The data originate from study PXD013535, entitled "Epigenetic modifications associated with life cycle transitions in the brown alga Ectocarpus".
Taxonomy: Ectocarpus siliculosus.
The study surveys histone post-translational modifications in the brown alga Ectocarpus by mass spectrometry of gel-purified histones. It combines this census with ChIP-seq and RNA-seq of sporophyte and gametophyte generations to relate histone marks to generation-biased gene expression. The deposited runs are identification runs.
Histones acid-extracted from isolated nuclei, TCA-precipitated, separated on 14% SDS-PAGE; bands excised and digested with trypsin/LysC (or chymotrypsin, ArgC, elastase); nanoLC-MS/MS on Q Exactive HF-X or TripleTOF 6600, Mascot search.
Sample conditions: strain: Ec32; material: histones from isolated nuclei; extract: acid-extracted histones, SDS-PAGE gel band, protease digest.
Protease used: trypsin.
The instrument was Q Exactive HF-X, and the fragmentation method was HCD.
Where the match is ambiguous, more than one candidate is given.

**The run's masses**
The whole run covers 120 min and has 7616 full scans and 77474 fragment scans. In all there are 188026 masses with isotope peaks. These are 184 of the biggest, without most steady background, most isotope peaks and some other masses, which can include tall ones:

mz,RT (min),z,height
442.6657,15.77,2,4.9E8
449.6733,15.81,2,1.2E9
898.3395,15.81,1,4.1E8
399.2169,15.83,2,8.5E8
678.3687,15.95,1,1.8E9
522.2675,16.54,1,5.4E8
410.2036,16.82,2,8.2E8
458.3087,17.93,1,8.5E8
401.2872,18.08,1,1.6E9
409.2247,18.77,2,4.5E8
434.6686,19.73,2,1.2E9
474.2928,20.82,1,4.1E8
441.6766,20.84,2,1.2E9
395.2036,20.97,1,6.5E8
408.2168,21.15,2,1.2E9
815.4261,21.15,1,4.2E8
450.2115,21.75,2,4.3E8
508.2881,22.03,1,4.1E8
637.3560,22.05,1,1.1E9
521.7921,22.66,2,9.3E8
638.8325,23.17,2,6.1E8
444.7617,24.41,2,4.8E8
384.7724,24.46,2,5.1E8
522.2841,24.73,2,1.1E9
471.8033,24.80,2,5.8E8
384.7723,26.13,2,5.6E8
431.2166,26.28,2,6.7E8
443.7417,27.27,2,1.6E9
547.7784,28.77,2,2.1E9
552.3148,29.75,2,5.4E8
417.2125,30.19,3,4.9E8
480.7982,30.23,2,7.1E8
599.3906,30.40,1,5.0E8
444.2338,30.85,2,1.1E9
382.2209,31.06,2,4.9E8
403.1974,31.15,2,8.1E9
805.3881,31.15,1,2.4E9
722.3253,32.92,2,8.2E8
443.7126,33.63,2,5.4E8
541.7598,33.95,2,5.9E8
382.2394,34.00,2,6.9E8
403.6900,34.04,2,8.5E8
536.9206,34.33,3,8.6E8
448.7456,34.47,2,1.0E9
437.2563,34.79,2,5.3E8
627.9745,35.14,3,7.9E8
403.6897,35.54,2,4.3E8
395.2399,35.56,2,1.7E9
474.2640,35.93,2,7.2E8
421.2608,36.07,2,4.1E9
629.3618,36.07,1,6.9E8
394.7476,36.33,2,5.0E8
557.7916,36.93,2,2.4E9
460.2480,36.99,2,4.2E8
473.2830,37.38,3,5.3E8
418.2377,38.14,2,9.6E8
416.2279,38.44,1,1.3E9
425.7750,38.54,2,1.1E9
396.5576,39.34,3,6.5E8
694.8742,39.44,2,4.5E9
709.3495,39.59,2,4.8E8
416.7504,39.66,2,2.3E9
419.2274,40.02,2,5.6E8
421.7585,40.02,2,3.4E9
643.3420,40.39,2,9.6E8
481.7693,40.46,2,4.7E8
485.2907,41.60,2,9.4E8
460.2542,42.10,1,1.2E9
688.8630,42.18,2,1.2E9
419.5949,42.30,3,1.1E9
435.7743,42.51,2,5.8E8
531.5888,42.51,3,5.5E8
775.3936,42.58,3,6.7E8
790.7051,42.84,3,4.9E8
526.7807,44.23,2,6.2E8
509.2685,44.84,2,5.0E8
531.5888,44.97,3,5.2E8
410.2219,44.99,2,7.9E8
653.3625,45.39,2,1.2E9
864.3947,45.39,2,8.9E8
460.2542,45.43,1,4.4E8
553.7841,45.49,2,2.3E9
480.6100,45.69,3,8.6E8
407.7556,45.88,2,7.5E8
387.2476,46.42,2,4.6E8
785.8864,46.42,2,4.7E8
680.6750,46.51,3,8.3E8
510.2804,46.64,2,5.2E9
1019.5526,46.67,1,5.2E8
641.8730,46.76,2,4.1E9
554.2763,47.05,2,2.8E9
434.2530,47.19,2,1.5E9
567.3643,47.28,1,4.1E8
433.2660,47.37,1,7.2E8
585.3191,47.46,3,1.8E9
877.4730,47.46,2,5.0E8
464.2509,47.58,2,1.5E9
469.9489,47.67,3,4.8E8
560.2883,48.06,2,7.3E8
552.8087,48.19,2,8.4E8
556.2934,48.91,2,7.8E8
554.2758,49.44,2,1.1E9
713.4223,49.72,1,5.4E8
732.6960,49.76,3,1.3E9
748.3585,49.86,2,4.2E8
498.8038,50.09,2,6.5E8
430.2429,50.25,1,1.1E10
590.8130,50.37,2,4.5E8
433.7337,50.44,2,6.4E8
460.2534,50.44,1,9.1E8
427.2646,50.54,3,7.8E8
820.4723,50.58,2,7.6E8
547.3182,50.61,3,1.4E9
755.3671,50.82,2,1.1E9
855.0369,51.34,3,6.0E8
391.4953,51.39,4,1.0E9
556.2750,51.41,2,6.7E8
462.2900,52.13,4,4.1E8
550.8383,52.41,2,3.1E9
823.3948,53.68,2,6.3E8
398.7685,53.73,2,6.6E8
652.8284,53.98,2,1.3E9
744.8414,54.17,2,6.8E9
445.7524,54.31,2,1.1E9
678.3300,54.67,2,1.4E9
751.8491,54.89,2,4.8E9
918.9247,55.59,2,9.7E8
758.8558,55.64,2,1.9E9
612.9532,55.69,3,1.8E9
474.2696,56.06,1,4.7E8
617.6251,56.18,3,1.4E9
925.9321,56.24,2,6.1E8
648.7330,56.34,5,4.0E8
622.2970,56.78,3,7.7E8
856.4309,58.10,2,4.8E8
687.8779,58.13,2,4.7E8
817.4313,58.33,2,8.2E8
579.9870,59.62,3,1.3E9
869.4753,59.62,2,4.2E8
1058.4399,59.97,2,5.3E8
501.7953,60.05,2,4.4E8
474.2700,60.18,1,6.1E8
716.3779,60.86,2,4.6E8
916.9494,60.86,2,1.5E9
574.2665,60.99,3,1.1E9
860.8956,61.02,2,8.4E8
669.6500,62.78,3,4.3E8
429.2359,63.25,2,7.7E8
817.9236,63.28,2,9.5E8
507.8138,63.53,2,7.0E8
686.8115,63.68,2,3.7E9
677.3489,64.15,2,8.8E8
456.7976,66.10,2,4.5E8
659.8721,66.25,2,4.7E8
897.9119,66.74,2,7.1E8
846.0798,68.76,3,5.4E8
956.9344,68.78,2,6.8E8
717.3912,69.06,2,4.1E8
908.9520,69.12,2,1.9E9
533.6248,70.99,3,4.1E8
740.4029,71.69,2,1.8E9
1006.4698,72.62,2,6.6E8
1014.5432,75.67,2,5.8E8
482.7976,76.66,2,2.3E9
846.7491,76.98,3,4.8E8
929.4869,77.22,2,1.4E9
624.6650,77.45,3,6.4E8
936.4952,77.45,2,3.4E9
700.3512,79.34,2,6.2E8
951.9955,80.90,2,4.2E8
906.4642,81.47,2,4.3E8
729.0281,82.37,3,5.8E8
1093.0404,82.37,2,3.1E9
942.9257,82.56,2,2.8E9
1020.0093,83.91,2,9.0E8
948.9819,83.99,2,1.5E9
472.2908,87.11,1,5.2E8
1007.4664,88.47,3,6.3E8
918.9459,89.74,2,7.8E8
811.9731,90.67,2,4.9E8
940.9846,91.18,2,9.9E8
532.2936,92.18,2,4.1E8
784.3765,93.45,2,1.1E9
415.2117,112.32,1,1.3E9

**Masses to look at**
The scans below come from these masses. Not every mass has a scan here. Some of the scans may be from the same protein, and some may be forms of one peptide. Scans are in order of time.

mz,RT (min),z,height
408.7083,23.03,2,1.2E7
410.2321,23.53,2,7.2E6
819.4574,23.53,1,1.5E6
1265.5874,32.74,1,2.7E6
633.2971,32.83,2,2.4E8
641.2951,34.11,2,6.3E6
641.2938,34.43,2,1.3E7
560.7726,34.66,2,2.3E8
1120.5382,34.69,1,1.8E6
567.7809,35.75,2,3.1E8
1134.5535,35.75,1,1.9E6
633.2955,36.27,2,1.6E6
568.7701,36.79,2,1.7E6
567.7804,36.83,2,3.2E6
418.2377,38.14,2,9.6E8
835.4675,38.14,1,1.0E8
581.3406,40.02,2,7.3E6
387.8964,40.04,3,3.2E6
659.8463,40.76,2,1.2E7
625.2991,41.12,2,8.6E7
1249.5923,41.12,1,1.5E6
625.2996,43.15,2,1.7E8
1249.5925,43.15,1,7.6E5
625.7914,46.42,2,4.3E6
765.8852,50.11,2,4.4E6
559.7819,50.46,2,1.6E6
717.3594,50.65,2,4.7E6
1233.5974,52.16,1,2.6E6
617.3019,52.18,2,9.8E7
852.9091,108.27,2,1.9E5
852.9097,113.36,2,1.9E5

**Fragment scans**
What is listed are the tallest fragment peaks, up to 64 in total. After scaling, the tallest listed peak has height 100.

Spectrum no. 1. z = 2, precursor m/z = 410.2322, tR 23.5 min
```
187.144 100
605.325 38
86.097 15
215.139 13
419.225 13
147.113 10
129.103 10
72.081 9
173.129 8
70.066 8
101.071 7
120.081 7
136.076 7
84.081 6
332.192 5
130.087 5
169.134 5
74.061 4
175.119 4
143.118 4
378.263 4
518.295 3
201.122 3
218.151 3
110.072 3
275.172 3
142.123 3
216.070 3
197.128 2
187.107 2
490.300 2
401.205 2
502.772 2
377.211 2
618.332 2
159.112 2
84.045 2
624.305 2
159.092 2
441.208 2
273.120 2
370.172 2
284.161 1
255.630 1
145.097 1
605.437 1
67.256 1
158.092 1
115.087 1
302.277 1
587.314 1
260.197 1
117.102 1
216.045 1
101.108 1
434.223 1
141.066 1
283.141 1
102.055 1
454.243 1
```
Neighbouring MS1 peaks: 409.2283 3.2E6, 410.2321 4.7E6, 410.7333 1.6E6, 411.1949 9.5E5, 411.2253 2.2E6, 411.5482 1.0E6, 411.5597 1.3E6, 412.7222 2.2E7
Marked peaks: 147.113 is y1, 218.151 is y2, 275.172 is y3, 332.192 is y4, 419.225 is y5, 518.295 is y6, 605.325 is y7, 215.139 is b2, 129.103 is y1-18, 130.087 is y1-17, 201.122 is y2-17, 587.314 is y7-18, 197.128 is b2-18, 284.161 is b3-18, 74.061 is a1, 187.144 is a2, 159.112 is internal SV-28, 187.107 is internal SV, 273.120 is internal SGGA, 72.081 is immonium V, 84.081 is immonium K-17, 86.097 is immonium L/I, 101.108 is immonium K
Best hit: TISVSGGAK
ID confidence: high, 99%
Source protein: Manganese stabilising protein (PsbO, D8LG03)

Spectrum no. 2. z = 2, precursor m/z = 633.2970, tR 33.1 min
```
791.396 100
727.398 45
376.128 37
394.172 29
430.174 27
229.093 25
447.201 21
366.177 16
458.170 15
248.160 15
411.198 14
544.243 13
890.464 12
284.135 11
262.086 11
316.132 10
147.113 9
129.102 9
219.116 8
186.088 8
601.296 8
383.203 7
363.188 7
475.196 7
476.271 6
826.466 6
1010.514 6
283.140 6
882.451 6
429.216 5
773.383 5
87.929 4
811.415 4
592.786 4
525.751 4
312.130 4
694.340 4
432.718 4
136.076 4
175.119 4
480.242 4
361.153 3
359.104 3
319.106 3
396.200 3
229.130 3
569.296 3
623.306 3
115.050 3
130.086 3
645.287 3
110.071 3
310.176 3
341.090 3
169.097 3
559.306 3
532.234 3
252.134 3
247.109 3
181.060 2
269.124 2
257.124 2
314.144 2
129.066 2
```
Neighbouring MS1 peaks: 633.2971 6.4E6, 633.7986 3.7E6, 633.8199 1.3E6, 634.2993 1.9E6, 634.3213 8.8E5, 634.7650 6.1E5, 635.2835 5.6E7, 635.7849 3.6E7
Marked peaks: 147.113 is y1, 248.160 is y2, 363.188 is y3, 476.271 is y4, 623.306 is y5, 694.340 is y6, 791.396 is y7, 396.200 is y7(2+), 890.464 is y8, 115.050 is b2, 229.093 is b3, 376.128 is b4, 475.196 is b5, 129.102 is y1-18, 130.086 is y1-17, 559.306 is y5-64, 727.398 is y7-64, 773.383 is y7-18, 826.466 is y8-64, 312.130 is b4-64, 359.104 is b4-17, 411.198 is b5-64, 458.170 is b5-17, 447.201 is a5, 601.296 is p-64(2+), 169.097 is internal PA, 219.116 is internal M[Oxidation]V-28, 247.109 is internal M[Oxidation]V, 262.086 is internal NM[Oxidation], 316.132 is internal PAM[Oxidation], 319.106 is internal GNM[Oxidation], 361.153 is internal NM[Oxidation]V, 429.216 is internal PAM[Oxidation]I, 544.243 is internal PAM[Oxidation]ID, 645.287 is internal PAM[Oxidation]IDT
Best hit: GGNM[Oxidation]VPAM[Oxidation]IDTK
ID confidence: high, 99%
Source protein: Manganese stabilising protein (PsbO, D8LG03)
Apparently also in the isolation window: AGGAGAASTDVVYK, 2+, precursor 633.82. Ions: 129.066 is b2, 186.088 is b3, 257.124 is b4, 310.176 is y2, 314.144 is b5, 811.415 is y7, 882.451 is y8, 1010.514 is y10

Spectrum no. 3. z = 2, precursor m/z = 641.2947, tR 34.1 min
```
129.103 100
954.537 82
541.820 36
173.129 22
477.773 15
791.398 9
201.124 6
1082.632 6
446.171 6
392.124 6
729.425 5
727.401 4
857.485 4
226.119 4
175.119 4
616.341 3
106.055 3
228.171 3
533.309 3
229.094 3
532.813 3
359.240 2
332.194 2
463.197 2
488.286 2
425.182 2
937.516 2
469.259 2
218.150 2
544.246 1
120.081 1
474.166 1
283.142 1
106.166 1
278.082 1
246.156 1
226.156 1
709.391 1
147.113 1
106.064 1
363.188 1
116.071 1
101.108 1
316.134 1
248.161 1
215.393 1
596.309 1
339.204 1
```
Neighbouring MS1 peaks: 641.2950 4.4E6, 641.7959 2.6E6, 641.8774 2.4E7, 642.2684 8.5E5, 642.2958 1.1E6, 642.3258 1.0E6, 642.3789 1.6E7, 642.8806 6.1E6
Marked peaks: 147.113 is y1, 248.161 is y2, 363.188 is y3, 791.398 is y7, 229.094 is b3, 392.124 is b4, 129.103 is y1-18, 727.401 is y7-64, 474.166 is b5-17, 101.108 is immonium K
Best hit: GGNM[Dioxidation]VPAM[Oxidation]IDTK
ID confidence: low, 40%
Source protein: Manganese stabilising protein (PsbO, D8LG03), if the peptide is right

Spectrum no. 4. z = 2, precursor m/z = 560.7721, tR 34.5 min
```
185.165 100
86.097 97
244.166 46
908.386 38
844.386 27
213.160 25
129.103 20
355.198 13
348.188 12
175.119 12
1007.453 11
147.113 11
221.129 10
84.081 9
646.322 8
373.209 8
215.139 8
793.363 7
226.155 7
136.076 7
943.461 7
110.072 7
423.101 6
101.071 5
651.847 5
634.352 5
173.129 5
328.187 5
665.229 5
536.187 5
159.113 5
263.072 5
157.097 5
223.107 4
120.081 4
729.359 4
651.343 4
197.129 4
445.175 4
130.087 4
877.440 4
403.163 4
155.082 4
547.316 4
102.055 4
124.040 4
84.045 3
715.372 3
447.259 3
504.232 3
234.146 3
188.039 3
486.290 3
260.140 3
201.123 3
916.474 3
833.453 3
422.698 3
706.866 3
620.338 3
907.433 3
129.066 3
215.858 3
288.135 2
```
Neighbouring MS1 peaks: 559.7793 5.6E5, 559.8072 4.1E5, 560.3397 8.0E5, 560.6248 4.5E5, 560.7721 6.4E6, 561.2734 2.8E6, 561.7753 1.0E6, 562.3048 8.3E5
Marked peaks: 147.113 is y1, 244.166 is y2, 373.209 is y3, 486.290 is y4, 646.322 is y5, 793.363 is y6, 908.386 is y7, 1007.453 is y8, 504.232 is y8(2+), 213.160 is b2, 328.187 is b3, 129.103 is y1-18, 130.087 is y1-17, 226.155 is y2-18, 355.198 is y3-18, 729.359 is y6-64, 844.386 is y7-64, 943.461 is y8-64, 185.165 is a2, 263.072 is internal DM[Oxidation], 403.163 is internal C[Carbamidomethyl]IE, 423.101 is internal DM[Oxidation]C[Carbamidomethyl], 536.187 is internal DM[Oxidation]C[Carbamidomethyl]I, 84.045 is immonium E-18, 84.081 is immonium K-17, 86.097 is immonium L/I, 102.055 is immonium E
Best hit: IVDM[Oxidation]C[Carbamidomethyl]IEPK
ID confidence: high, 99%
Source protein: Manganese stabilising protein (PsbO, D8LG03)

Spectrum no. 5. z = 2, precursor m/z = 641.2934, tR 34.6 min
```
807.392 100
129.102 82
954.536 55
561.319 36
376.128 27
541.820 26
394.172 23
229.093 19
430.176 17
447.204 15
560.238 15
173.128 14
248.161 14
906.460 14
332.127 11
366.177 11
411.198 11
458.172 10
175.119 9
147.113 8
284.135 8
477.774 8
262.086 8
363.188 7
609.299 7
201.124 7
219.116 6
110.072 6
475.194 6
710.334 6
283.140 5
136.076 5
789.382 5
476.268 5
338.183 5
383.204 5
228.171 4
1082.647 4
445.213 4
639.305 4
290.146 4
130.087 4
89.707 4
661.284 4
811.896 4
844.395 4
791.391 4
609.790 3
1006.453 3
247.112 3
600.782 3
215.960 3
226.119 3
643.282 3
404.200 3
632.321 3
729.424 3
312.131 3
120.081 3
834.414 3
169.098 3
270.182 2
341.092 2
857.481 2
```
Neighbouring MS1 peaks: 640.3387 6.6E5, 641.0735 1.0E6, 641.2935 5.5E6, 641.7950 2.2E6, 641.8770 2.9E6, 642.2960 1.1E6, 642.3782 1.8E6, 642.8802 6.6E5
Compared with scan 2, this peptide measures about 15.99 Da heavier. The peaks in common include that scan's b3, b4, b5, y1, y2, y3 and y4. Shifted by that mass, divided by the ion's charge: scan 2's y5 to 639.305, y6 to 710.334, y7 to 807.392, y7(2+) to 404.200, y8 to 906.460.
Marked peaks: 147.113 is y1, 248.161 is y2, 363.188 is y3, 476.268 is y4, 639.305 is y5, 710.334 is y6, 807.392 is y7, 404.200 is y7(2+), 906.460 is y8, 229.093 is b3, 376.128 is b4, 475.194 is b5, 643.282 is b7, 129.102 is y1-18, 130.087 is y1-17, 789.382 is y7-18, 312.131 is b4-64, 411.198 is b5-64, 458.172 is b5-17, 447.204 is a5, 609.299 is p-64(2+), 332.127 is internal PAM[Dioxidation], 445.213 is internal PAM[Dioxidation]I, 560.238 is internal PAM[Dioxidation]ID, 661.284 is internal PAM[Dioxidation]IDT
Best hit: GGNM[Oxidation]VPAM[Dioxidation]IDTK
ID confidence: fairly high, 90%
Source protein: Manganese stabilising protein (PsbO, D8LG03)

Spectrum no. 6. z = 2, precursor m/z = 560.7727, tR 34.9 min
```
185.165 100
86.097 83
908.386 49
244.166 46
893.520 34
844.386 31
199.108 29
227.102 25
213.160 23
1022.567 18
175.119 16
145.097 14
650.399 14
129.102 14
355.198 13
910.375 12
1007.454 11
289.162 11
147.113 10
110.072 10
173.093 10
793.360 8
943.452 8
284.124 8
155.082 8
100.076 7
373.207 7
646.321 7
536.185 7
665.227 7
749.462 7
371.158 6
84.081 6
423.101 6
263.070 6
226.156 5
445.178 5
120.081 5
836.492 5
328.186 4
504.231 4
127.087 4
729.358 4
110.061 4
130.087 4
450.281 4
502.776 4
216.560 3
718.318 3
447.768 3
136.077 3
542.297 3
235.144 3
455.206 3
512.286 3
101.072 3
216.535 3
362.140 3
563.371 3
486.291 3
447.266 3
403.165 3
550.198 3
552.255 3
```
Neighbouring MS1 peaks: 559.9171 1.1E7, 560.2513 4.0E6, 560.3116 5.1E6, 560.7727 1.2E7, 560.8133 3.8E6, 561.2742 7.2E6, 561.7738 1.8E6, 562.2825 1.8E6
The same precursor as scan 4 and at about the same time. The peaks in common include that scan's y2, y3, y4, y5, y6, y7, y8 and y8(2+).
Marked peaks: 147.113 is y1, 244.166 is y2, 373.207 is y3, 486.291 is y4, 646.321 is y5, 793.360 is y6, 908.386 is y7, 1007.454 is y8, 504.231 is y8(2+), 213.160 is b2, 328.186 is b3, 129.102 is y1-18, 130.087 is y1-17, 226.156 is y2-18, 355.198 is y3-18, 729.358 is y6-64, 844.386 is y7-64, 943.452 is y8-64, 185.165 is a2, 552.255 is p-17(2+), 199.108 is internal EP-28, 227.102 is internal EP, 263.070 is internal DM[Oxidation], 362.140 is internal VDM[Oxidation], 403.165 is internal C[Carbamidomethyl]IE, 423.101 is internal DM[Oxidation]C[Carbamidomethyl], 536.185 is internal DM[Oxidation]C[Carbamidomethyl]I, 550.198 is internal M[Oxidation]C[Carbamidomethyl]IE, 84.081 is immonium K-17, 86.097 is immonium L/I
Best hit: IVDM[Oxidation]C[Carbamidomethyl]IEPK
ID confidence: high, 99%
Source protein: Manganese stabilising protein (PsbO, D8LG03)

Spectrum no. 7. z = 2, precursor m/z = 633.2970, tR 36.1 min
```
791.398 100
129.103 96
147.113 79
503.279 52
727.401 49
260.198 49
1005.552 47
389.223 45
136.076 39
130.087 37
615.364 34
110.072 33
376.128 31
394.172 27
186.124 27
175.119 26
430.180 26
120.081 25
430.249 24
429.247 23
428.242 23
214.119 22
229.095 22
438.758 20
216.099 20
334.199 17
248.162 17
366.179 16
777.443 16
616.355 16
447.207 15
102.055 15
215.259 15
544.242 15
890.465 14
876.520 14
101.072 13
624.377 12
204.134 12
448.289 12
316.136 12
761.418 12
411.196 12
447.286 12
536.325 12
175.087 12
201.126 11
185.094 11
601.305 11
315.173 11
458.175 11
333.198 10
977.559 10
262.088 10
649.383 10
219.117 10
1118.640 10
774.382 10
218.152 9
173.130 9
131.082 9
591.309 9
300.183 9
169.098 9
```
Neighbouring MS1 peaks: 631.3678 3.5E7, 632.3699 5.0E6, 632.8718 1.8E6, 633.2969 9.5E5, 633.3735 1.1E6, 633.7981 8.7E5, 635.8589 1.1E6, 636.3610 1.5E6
Same precursor as scan 2, but 3 min later. The peaks in common include scan 2's b3, b4, y1, y2, y7 and y8.
Marked peaks: 147.113 is y1, 248.162 is y2, 791.398 is y7, 890.465 is y8, 229.095 is b3, 376.128 is b4, 129.103 is y1-18, 130.087 is y1-17, 727.401 is y7-64, 774.382 is y7-17, 458.175 is b5-17, 316.136 is internal PAM[Oxidation], 544.242 is internal PAM[Oxidation]ID
Best hit: GGNM[Oxidation]VPAM[Oxidation]IDTK
ID confidence: fairly high, 90%
Source protein: Manganese stabilising protein (PsbO, D8LG03)
Apparently also in the isolation window: RIHLEQVELK, 2+, precursor 632.87. Ions: 260.198 is y2, 649.383 is b5, 777.443 is b6, 1005.552 is b8, 1118.640 is b9

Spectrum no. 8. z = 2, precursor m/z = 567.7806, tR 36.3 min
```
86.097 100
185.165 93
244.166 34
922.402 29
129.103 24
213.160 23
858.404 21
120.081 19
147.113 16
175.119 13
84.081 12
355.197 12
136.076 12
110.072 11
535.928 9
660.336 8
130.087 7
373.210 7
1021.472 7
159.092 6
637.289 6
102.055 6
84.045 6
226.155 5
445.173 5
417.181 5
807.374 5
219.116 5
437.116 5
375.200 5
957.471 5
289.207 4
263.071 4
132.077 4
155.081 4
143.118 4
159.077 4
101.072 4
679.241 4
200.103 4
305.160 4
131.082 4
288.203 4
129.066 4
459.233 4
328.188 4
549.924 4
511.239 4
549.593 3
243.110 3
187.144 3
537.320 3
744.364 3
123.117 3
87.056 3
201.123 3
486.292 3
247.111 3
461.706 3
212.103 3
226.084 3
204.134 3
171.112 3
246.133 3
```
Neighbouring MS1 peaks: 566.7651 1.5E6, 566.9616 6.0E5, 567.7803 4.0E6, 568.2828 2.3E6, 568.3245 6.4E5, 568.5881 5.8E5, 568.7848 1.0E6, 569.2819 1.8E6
Against scan 6, the neutral mass is about 14.02 Da heavier. The peaks in common include that scan's b2, b3, y1, y2, y3 and y4. Moved by the same mass, divided by the ion's charge: that scan's y5 to 660.336, y6 to 807.374, y7 to 922.402, y8 to 1021.472, y8(2+) to 511.239.
Marked peaks: 147.113 is y1, 244.166 is y2, 373.210 is y3, 486.292 is y4, 660.336 is y5, 807.374 is y6, 922.402 is y7, 461.706 is y7(2+), 1021.472 is y8, 511.239 is y8(2+), 213.160 is b2, 328.188 is b3, 129.103 is y1-18, 130.087 is y1-17, 226.155 is y2-18, 355.197 is y3-18, 858.404 is y7-64, 957.471 is y8-64, 185.165 is a2, 263.071 is internal DM[Oxidation], 417.181 is internal C[Propionamide]IE, 437.116 is internal DM[Oxidation]C[Propionamide], 84.045 is immonium E-18, 84.081 is immonium K-17, 86.097 is immonium L/I, 102.055 is immonium E
Best hit: IVDM[Oxidation]C[Propionamide]IEPK
ID confidence: fairly high, 90%
Source protein: Manganese stabilising protein (PsbO, D8LG03)

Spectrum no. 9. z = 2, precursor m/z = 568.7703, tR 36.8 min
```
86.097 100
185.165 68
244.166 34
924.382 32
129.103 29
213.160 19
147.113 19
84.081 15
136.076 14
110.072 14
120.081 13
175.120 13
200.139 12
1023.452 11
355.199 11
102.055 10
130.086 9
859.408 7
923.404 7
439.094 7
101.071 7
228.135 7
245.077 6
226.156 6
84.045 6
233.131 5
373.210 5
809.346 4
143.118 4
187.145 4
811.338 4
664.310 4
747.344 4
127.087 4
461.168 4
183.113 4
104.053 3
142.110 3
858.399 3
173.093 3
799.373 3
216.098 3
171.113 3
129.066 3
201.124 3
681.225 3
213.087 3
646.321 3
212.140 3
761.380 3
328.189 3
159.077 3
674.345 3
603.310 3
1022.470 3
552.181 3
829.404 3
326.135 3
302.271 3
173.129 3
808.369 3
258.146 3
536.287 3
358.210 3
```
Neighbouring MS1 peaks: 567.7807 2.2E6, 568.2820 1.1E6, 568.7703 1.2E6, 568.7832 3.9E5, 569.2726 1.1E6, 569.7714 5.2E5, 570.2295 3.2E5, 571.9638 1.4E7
Against scan 6, the neutral mass is about 16.00 Da heavier. The peaks in common include scan 6's b2, b3, y1, y2, y3 and y5. Moved by the same mass: that scan's y6 to 809.346, y7 to 924.382, y8 to 1023.452.
Marked peaks: 147.113 is y1, 244.166 is y2, 373.210 is y3, 646.321 is y5, 809.346 is y6, 924.382 is y7, 1023.452 is y8, 213.160 is b2, 328.189 is b3, 129.103 is y1-18, 130.086 is y1-17, 226.156 is y2-18, 355.199 is y3-18, 185.165 is a2, 439.094 is internal DM[Dioxidation]C[Carbamidomethyl], 552.181 is internal DM[Dioxidation]C[Carbamidomethyl]I, 84.045 is immonium E-18, 84.081 is immonium K-17, 86.097 is immonium L/I, 102.055 is immonium E, 104.053 is immonium M
Best hit: IVDM[Dioxidation]C[Carbamidomethyl]IEPK
ID confidence: fairly high, 90%
Source protein: Manganese stabilising protein (PsbO, D8LG03)

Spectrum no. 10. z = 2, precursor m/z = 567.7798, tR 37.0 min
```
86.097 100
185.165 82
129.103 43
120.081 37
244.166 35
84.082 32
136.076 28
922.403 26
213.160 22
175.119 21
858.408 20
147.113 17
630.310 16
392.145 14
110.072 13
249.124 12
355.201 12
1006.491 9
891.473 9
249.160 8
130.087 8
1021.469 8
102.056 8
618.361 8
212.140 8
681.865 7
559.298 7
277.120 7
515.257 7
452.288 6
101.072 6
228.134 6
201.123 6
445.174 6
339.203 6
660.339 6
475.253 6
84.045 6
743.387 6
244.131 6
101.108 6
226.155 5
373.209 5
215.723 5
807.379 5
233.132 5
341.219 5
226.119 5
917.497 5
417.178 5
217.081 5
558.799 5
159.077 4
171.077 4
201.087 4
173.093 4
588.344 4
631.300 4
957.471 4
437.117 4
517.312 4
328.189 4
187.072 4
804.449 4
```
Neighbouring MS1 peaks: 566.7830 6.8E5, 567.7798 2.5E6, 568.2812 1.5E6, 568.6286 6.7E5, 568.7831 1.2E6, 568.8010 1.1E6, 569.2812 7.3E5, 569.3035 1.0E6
Same precursor as scan 8. The peaks in common include scan 8's b3, y1, y2, y3, y5, y6, y7 and y8.
Marked peaks: 147.113 is y1, 244.166 is y2, 373.209 is y3, 660.339 is y5, 807.379 is y6, 922.403 is y7, 1021.469 is y8, 213.160 is b2, 328.189 is b3, 129.103 is y1-18, 130.087 is y1-17, 226.155 is y2-18, 355.201 is y3-18, 858.408 is y7-64, 957.471 is y8-64, 185.165 is a2, 417.178 is internal C[Propionamide]IE, 437.117 is internal DM[Oxidation]C[Propionamide], 84.045 is immonium E-18, 84.082 is immonium K-17, 86.097 is immonium L/I, 101.108 is immonium K, 102.056 is immonium E
Best hit: IVDM[Oxidation]C[Propionamide]IEPK
ID confidence: medium, 75%
Source protein: Manganese stabilising protein (PsbO, D8LG03), if the peptide is right

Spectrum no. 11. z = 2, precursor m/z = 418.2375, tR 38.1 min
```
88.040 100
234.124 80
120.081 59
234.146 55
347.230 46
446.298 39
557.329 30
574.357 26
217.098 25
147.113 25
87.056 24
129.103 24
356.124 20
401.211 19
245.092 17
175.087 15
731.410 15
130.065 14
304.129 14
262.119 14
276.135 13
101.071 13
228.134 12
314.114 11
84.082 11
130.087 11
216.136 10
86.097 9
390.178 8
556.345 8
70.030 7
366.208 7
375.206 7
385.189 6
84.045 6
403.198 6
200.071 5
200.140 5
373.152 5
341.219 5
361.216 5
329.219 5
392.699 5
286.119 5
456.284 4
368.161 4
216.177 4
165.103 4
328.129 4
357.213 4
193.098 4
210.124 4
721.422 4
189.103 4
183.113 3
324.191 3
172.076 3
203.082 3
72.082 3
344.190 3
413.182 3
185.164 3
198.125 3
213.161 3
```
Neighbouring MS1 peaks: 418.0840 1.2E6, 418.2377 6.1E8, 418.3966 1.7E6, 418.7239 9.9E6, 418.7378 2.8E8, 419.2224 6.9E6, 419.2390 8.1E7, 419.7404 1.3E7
Marked peaks: 147.113 is y1, 234.146 is y2, 347.230 is y3, 446.298 is y4, 574.357 is y5, 721.422 is y6, 361.216 is y6(2+), 262.119 is b2, 390.178 is b3, 129.103 is y1-18, 130.087 is y1-17, 216.136 is y2-18, 329.219 is y3-18, 556.345 is y5-18, 557.329 is y5-17, 245.092 is b2-17, 373.152 is b3-17, 87.056 is a1, 234.124 is a2, 185.164 is internal VL-28, 200.140 is internal QV-28, 213.161 is internal VL, 228.134 is internal QV, 276.135 is internal FQ, 341.219 is internal QVL, 375.206 is internal FQV, 72.082 is immonium V, 84.045 is immonium Q-17, 84.082 is immonium K-17, 86.097 is immonium L/I, 101.071 is immonium Q, 120.081 is immonium F
Best hit: NFQVLSK
ID confidence: high, 99%
Source protein: Manganese stabilising protein (PsbO, D8LG03)

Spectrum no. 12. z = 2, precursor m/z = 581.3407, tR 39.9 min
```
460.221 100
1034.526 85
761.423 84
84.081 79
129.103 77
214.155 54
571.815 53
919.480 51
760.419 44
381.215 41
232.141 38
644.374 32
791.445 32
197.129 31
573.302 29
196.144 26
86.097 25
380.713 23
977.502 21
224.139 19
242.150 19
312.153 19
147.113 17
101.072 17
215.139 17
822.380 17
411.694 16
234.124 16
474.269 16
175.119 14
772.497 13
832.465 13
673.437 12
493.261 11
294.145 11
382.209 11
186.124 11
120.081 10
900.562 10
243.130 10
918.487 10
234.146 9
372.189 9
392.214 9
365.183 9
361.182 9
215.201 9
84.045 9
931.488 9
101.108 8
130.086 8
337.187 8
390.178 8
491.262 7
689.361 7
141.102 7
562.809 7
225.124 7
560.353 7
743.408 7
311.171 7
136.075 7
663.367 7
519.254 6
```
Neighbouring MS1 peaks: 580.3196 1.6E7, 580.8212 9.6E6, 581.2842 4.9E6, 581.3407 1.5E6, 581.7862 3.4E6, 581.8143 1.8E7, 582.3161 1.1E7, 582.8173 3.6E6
Relative to scan 11, this peptide measures about 326.21 Da heavier. Recurring here: scan 11's b3. Moved by the same mass: scan 11's y2 to 560.353 (y5 here), y3 to 673.437 (y6 here), y5 to 900.562 (y8 here).
Marked peaks: 175.119 is y1, 560.353 is y5, 673.437 is y6, 900.562 is y8, 390.178 is b3, 689.361 is b6, 234.124 is a2, 84.045 is immonium Q-17, 84.081 is immonium K-17, 86.097 is immonium L/I, 101.072 is immonium Q, 101.108 is immonium K, 120.081 is immonium F
Best hit: NFQVLSKVAR
ID confidence: fairly high, 90%
Source protein: Manganese stabilising protein (PsbO, D8LG03)
Apparently also in the isolation window: QLSAPGLTSASK, 2+, precursor 580.32. Ions: 147.113 is y1, 234.146 is y2, 242.150 is b2, 392.214 is y4, 493.261 is y5, 663.367 is y7, 760.419 is y8, 918.487 is y10

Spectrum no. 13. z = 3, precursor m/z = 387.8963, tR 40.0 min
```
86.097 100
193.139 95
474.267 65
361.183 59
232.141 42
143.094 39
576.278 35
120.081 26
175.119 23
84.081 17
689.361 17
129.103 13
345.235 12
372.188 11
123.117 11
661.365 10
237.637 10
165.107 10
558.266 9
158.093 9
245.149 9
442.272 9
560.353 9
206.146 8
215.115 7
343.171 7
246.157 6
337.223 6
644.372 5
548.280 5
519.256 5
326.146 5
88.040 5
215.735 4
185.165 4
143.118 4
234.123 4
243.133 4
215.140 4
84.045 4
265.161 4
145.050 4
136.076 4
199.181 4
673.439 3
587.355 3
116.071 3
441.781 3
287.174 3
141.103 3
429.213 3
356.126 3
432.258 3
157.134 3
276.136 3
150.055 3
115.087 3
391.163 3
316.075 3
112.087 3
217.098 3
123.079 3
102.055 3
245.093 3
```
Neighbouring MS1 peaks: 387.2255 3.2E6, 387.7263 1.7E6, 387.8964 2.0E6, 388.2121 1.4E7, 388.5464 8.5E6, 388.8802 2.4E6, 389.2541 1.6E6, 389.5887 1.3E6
The same neutral mass as scan 12, at another charge and at about the same time. Recurring here: that scan's b6, y1, y5 and y6.
Marked peaks: 175.119 is y1, 246.157 is y2, 560.353 is y5, 673.439 is y6, 337.223 is y6(2+), 689.361 is b6, 158.093 is y1-17, 441.781 is y8-18(2+), 442.272 is y8-17(2+), 245.093 is b2-17, 234.123 is a2, 661.365 is a6, 84.045 is immonium Q-17, 84.081 is immonium K-17, 86.097 is immonium L/I, 112.087 is immonium R-17, 120.081 is immonium F
Best hit: NFQVLSKVAR
ID confidence: high, 98%
Source protein: Manganese stabilising protein (PsbO, D8LG03)

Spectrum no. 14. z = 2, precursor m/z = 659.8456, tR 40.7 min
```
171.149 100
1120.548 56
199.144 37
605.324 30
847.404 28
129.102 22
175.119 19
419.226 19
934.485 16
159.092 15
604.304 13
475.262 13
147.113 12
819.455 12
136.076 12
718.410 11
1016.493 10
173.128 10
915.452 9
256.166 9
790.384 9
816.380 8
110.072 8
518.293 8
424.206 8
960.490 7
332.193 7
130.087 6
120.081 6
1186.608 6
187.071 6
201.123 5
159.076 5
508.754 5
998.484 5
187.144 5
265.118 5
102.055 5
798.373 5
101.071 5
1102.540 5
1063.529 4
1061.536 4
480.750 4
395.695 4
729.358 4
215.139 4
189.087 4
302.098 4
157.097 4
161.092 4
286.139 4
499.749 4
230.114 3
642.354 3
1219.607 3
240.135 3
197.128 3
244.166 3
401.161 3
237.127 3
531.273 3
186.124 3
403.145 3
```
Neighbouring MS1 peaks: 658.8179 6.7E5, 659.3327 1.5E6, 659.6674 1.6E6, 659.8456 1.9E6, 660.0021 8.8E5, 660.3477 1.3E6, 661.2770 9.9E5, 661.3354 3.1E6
Compared with scan 1, the neutral mass is about 499.23 Da heavier. Shared peaks include that scan's y1, y4, y5, y6 and y7.
Marked peaks: 147.113 is y1, 332.193 is y4, 419.226 is y5, 518.293 is y6, 605.324 is y7, 718.410 is y8, 819.455 is y9, 934.485 is y10, 1063.529 is y11, 1120.548 is y12, 1219.607 is y13, 199.144 is b2, 256.166 is b3, 129.102 is y1-18, 130.087 is y1-17, 201.123 is y2-17, 1102.540 is y12-18, 171.149 is a2, 157.097 is internal VG, 159.076 is internal GE-28, 187.071 is internal GE, 187.144 is internal TI-28, 197.128 is internal TI-18, 215.139 is internal TI, 286.139 is internal VGE, 302.098 is internal GED, 403.145 is internal GEDT, 102.055 is immonium E
Best hit: VVGEDTISVSGGAK
ID confidence: high, 99%
Source protein: Manganese stabilising protein (PsbO, D8LG03)

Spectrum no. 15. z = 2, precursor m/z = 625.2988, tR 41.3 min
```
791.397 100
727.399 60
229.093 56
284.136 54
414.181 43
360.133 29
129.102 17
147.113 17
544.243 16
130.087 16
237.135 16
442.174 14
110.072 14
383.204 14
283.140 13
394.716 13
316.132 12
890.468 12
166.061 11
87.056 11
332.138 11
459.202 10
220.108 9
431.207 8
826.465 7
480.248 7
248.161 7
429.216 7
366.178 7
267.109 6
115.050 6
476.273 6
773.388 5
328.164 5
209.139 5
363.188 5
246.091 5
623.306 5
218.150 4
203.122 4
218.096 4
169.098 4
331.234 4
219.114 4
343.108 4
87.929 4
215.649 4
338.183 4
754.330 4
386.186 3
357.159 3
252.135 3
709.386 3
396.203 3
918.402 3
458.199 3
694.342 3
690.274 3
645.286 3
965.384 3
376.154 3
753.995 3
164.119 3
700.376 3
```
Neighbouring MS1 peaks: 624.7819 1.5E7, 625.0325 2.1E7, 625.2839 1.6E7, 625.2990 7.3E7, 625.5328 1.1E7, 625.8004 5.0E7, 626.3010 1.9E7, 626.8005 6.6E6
Against scan 2, the neutral mass is about 16.00 Da lighter. Recurring here: scan 2's y2, y3, y4, y5, y6, y7, y7(2+) and y8. Shifted by that mass: scan 2's b4 to 360.133, b5 to 459.202.
Marked peaks: 147.113 is y1, 248.161 is y2, 363.188 is y3, 476.273 is y4, 623.306 is y5, 694.342 is y6, 791.397 is y7, 396.203 is y7(2+), 890.468 is y8, 115.050 is b2, 229.093 is b3, 360.133 is b4, 459.202 is b5, 129.102 is y1-18, 130.087 is y1-17, 727.399 is y7-64, 773.388 is y7-18, 826.465 is y8-64, 343.108 is b4-17, 442.174 is b5-17, 87.056 is a2, 332.138 is a4, 431.207 is a5, 169.098 is internal PA, 218.096 is internal NM-28, 246.091 is internal NM, 316.132 is internal PAM[Oxidation], 376.154 is internal M[Oxidation]ID, 429.216 is internal PAM[Oxidation]I, 544.243 is internal PAM[Oxidation]ID
Best hit: GGNMVPAM[Oxidation]IDTK
ID confidence: high, 99%
Source protein: Manganese stabilising protein (PsbO, D8LG03)

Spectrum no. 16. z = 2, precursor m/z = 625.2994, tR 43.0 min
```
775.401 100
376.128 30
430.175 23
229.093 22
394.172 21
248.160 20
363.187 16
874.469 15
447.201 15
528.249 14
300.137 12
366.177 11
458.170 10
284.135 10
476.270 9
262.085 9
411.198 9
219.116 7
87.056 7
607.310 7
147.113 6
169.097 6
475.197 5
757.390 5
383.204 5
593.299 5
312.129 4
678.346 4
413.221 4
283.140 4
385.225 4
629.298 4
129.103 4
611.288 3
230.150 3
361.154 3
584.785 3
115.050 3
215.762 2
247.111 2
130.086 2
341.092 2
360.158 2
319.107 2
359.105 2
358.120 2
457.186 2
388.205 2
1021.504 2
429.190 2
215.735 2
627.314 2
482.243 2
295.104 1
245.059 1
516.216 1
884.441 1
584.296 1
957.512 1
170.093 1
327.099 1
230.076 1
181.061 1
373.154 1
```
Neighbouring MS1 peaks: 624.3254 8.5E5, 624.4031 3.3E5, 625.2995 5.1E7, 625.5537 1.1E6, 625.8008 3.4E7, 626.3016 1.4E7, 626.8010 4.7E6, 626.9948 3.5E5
Same precursor as scan 15, but 2 min later. A modification may sit on another residue here, which would move the fragments between the two sites. The peaks in common include scan 15's b2, b3, y1, y2, y3 and y4.
Marked peaks: 147.113 is y1, 248.160 is y2, 363.187 is y3, 476.270 is y4, 607.310 is y5, 678.346 is y6, 775.401 is y7, 388.205 is y7(2+), 874.469 is y8, 1021.504 is y9, 115.050 is b2, 229.093 is b3, 376.128 is b4, 475.197 is b5, 129.103 is y1-18, 130.086 is y1-17, 230.150 is y2-18, 757.390 is y7-18, 957.512 is y9-64, 312.129 is b4-64, 358.120 is b4-18, 359.105 is b4-17, 411.198 is b5-64, 457.186 is b5-18, 458.170 is b5-17, 87.056 is a2, 447.201 is a5, 593.299 is p-64(2+), 169.097 is internal PA, 219.116 is internal M[Oxidation]V-28, 247.111 is internal M[Oxidation]V, 262.085 is internal NM[Oxidation], 300.137 is internal PAM, 319.107 is internal GNM[Oxidation], 360.158 is internal MID, 361.154 is internal NM[Oxidation]V, 413.221 is internal PAMI, 528.249 is internal PAMID, 629.298 is internal PAMIDT
Best hit: GGNM[Oxidation]VPAMIDTK
ID confidence: high, 99%
Source protein: Manganese stabilising protein (PsbO, D8LG03)

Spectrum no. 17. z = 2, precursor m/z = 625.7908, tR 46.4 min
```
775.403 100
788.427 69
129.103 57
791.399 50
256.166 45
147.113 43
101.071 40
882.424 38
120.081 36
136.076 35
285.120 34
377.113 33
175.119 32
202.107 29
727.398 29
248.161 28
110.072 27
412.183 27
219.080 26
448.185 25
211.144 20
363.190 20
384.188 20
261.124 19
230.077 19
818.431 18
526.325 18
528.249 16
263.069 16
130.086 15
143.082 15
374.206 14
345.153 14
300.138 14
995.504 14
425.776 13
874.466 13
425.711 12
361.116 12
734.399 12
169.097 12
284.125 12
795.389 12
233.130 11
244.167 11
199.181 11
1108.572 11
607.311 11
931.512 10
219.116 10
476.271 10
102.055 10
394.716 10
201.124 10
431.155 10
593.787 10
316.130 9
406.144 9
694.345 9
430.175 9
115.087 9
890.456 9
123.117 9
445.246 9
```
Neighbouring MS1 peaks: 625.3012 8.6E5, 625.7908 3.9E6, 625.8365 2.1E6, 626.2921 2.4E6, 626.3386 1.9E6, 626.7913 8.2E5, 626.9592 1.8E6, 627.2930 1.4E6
Compared with scan 16, the neutral mass is about 0.98 Da heavier. Shared peaks include scan 16's y1, y2, y3, y4, y5, y7 and y8. Moved by the same mass: scan 16's b3 to 230.077, b4 to 377.113.
Marked peaks: 147.113 is y1, 248.161 is y2, 363.190 is y3, 476.271 is y4, 607.311 is y5, 775.403 is y7, 874.466 is y8, 230.077 is b3, 377.113 is b4, 129.103 is y1-18, 130.086 is y1-17, 412.183 is b5-64, 300.138 is internal PAM, 528.249 is internal PAMID
Best hit: GGN[Deamidated]M[Oxidation]VPAMIDTK
ID confidence: fairly high, 90%
Next best: GGN[Deamidated]MVPAM[Oxidation]IDTK [very low, 5%]
Source protein: Manganese stabilising protein (PsbO, D8LG03)

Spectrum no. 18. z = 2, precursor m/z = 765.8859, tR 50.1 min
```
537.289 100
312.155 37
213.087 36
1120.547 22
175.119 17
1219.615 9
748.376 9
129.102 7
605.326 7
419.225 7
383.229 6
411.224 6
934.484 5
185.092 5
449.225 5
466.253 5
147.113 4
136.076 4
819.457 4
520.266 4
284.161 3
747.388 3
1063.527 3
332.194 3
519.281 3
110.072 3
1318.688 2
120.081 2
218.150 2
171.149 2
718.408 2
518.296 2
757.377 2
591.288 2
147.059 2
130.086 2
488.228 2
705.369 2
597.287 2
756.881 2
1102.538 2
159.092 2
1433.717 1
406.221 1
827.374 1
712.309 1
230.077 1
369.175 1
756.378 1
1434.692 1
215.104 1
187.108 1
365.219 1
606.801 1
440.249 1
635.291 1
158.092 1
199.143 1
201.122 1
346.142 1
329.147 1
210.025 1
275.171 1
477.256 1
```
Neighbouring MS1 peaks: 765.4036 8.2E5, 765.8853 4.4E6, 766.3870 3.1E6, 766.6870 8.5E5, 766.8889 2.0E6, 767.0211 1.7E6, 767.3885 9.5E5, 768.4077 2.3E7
Compared with scan 14, the neutral mass is about 212.08 Da heavier. The peaks in common include scan 14's y6, y7, y8, y9, y10, y11, y12 and y13. Shifted by that mass: that scan's b2 to 411.224 (b4 here).
Marked peaks: 147.113 is y1, 218.150 is y2, 275.171 is y3, 332.194 is y4, 419.225 is y5, 518.296 is y6, 605.326 is y7, 718.408 is y8, 819.457 is y9, 934.484 is y10, 1063.527 is y11, 1120.547 is y12, 1219.615 is y13, 1318.688 is y14, 1433.717 is y15, 213.087 is b2, 312.155 is b3, 411.224 is b4, 597.287 is b6, 712.309 is b7, 129.102 is y1-18, 130.086 is y1-17, 201.122 is y2-17, 1102.538 is y12-18, 185.092 is a2, 284.161 is a3, 383.229 is a4, 756.881 is p-18(2+), 757.377 is p-17(2+), 171.149 is internal VV-28, 187.108 is internal SV, 199.143 is internal VV, 215.104 is internal DV
Best hit: PDVVGEDTISVSGGAK
ID confidence: high, 99%
Source protein: Manganese stabilising protein (PsbO, D8LG03)

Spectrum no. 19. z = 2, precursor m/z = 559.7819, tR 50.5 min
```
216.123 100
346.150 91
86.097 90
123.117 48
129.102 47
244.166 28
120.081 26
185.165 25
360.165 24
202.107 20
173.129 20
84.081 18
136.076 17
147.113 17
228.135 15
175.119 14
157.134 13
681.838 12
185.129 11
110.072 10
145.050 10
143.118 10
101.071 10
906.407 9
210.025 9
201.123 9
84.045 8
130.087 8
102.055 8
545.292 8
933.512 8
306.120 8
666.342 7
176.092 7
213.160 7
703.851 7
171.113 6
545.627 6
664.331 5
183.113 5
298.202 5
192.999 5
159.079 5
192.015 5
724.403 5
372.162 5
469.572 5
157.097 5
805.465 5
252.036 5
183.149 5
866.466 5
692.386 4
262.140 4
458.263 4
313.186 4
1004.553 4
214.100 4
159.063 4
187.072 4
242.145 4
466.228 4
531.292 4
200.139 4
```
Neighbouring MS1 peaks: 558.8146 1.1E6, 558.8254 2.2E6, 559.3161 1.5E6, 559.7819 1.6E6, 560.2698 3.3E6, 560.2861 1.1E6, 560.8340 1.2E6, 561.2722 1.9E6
Marked peaks: none
Best hit: unknown

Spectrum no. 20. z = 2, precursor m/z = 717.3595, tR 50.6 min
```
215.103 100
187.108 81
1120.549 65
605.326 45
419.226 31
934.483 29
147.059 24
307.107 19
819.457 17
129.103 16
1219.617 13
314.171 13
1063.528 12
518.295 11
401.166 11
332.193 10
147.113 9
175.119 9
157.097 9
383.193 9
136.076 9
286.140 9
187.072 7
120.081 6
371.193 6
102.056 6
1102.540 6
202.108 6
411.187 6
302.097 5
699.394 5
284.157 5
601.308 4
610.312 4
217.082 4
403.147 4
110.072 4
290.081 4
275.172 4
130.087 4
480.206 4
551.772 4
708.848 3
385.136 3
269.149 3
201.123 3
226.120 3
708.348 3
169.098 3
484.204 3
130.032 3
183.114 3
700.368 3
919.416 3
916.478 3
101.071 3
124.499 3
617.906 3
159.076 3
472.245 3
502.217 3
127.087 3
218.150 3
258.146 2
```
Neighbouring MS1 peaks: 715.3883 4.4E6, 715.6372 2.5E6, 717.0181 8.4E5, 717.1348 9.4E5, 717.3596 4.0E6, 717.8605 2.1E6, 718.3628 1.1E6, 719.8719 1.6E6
Relative to scan 18, the neutral mass is about 97.05 Da lighter. Recurring here: that scan's y5, y6, y7, y9, y10, y11, y12 and y13. Moved by the same mass: scan 18's b3 to 215.103 (b2 here), b4 to 314.171 (b3 here).
Marked peaks: 147.113 is y1, 218.150 is y2, 275.172 is y3, 332.193 is y4, 419.226 is y5, 518.295 is y6, 605.326 is y7, 819.457 is y9, 934.483 is y10, 1063.528 is y11, 1120.549 is y12, 1219.617 is y13, 610.312 is y13(2+), 215.103 is b2, 314.171 is b3, 371.193 is b4, 129.103 is y1-18, 130.087 is y1-17, 201.123 is y2-17, 258.146 is y3-17, 916.478 is y10-18, 551.772 is y12-18(2+), 601.308 is y13-18(2+), 187.108 is a2, 708.848 is p-17(2+), 157.097 is internal VG, 159.076 is internal GE-28, 187.072 is internal GE, 217.082 is internal DT, 286.140 is internal VGE, 302.097 is internal GED, 401.166 is internal VGED, 403.147 is internal GEDT, 102.056 is immonium E
Best hit: DVVGEDTISVSGGAK
ID confidence: high, 99%
Source protein: Manganese stabilising protein (PsbO, D8LG03)

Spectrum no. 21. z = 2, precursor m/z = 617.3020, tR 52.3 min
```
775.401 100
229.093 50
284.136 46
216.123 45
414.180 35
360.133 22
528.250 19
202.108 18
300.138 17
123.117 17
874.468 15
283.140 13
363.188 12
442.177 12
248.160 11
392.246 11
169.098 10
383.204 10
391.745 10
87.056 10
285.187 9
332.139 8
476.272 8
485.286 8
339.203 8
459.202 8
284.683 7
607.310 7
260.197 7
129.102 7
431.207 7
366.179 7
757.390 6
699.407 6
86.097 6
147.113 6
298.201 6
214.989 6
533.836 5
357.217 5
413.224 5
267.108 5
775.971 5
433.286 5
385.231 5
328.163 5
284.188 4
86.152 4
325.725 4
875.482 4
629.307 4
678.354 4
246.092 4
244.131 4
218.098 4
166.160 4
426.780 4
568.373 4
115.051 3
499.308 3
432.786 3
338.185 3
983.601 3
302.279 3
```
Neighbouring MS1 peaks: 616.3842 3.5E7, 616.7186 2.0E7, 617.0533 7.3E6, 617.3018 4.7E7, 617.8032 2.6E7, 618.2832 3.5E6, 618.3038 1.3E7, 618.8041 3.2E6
Against scan 15, this peptide measures about 15.99 Da lighter. The peaks in common include that scan's b2, b3, b4, b5, y1, y2, y3 and y4. Shifted by that mass: scan 15's y5 to 607.310, y6 to 678.354, y7 to 775.401, y8 to 874.468.
Marked peaks: 147.113 is y1, 248.160 is y2, 363.188 is y3, 476.272 is y4, 607.310 is y5, 678.354 is y6, 775.401 is y7, 874.468 is y8, 115.051 is b2, 229.093 is b3, 360.133 is b4, 459.202 is b5, 129.102 is y1-18, 757.390 is y7-18, 442.177 is b5-17, 87.056 is a2, 332.139 is a4, 431.207 is a5, 300.138 is internal PAM, 413.224 is internal PAMI, 528.250 is internal PAMID, 86.097 is immonium L/I
Best hit: GGNMVPAMIDTK
ID confidence: high, 99%
Source protein: Manganese stabilising protein (PsbO, D8LG03)

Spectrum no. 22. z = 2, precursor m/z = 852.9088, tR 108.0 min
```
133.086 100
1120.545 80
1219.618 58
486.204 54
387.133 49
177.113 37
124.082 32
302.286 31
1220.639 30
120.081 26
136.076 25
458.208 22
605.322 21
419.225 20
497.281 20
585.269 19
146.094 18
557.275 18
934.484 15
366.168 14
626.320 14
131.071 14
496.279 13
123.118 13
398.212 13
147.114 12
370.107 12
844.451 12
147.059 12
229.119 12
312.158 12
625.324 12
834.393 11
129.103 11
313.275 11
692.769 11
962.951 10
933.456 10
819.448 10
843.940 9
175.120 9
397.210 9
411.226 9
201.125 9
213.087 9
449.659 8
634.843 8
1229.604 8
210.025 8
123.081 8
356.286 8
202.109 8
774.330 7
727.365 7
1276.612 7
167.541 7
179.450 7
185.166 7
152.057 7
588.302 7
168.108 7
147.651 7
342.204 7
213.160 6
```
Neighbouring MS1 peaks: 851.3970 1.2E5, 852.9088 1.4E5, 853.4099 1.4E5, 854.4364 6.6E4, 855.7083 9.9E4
Marked peaks: none
Best hit: none found

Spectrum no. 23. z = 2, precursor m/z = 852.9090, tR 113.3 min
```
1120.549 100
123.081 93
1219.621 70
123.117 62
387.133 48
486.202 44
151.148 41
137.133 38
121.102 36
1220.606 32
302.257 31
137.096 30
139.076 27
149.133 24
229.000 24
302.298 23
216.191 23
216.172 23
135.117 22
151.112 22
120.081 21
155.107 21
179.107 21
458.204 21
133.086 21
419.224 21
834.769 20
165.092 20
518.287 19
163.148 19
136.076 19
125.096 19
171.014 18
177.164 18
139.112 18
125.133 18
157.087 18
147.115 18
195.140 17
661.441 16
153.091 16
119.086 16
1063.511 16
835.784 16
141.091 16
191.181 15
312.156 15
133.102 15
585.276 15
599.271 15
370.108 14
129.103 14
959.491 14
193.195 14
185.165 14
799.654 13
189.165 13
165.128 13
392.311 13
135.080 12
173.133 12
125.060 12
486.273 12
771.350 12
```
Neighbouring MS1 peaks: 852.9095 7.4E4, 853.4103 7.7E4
Marked peaks: none
Best hit: no reliable match

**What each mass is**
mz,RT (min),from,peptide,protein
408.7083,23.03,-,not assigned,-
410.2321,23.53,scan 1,TISVSGGAK,PsbO
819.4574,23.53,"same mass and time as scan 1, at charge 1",TISVSGGAK,PsbO
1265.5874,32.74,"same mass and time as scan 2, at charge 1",GGNM[Oxidation]VPAM[Oxidation]IDTK,PsbO
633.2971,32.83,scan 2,GGNM[Oxidation]VPAM[Oxidation]IDTK,PsbO
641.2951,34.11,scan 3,GGNM[Dioxidation]VPAM[Oxidation]IDTK (only a guess),"PsbO, if the peptide is right"
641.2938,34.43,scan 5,GGNM[Oxidation]VPAM[Dioxidation]IDTK,PsbO
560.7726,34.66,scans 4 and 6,IVDM[Oxidation]C[Carbamidomethyl]IEPK,PsbO
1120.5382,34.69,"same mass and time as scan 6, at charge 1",IVDM[Oxidation]C[Carbamidomethyl]IEPK,PsbO
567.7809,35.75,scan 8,IVDM[Oxidation]C[Propionamide]IEPK,PsbO
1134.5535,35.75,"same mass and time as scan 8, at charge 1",IVDM[Oxidation]C[Propionamide]IEPK,PsbO
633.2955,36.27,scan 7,GGNM[Oxidation]VPAM[Oxidation]IDTK,PsbO
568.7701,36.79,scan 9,IVDM[Dioxidation]C[Carbamidomethyl]IEPK,PsbO
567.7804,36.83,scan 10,IVDM[Oxidation]C[Propionamide]IEPK (uncertain),"PsbO, if the peptide is right"
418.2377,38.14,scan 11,NFQVLSK,PsbO
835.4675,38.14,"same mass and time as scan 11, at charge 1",NFQVLSK,PsbO
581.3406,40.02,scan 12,NFQVLSKVAR,PsbO
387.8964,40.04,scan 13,NFQVLSKVAR,PsbO
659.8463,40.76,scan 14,VVGEDTISVSGGAK,PsbO
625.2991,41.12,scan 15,GGNMVPAM[Oxidation]IDTK,PsbO
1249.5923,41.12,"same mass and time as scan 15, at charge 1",GGNMVPAM[Oxidation]IDTK,PsbO
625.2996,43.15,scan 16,GGNM[Oxidation]VPAMIDTK,PsbO
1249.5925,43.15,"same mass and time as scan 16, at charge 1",GGNM[Oxidation]VPAMIDTK,PsbO
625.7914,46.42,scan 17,GGN[Deamidated]M[Oxidation]VPAMIDTK (site uncertain),PsbO
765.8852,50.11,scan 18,PDVVGEDTISVSGGAK,PsbO
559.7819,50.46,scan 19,not assigned,-
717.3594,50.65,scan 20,DVVGEDTISVSGGAK,PsbO
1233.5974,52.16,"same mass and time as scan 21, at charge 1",GGNMVPAMIDTK,PsbO
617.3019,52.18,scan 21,GGNMVPAMIDTK,PsbO
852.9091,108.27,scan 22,not assigned,-
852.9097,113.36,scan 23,not assigned,-

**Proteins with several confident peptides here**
- Scans 1, 2, 4, 5, 6, 7, 8, 9, 11, 12, 13, 14, 15, 16, 17, 18, 20 and 21: 8 peptides of Manganese stabilising protein (PsbO, D8LG03). These scans cover residues 101-147 of its 325 residues. Scans 3 and 10 may belong here too.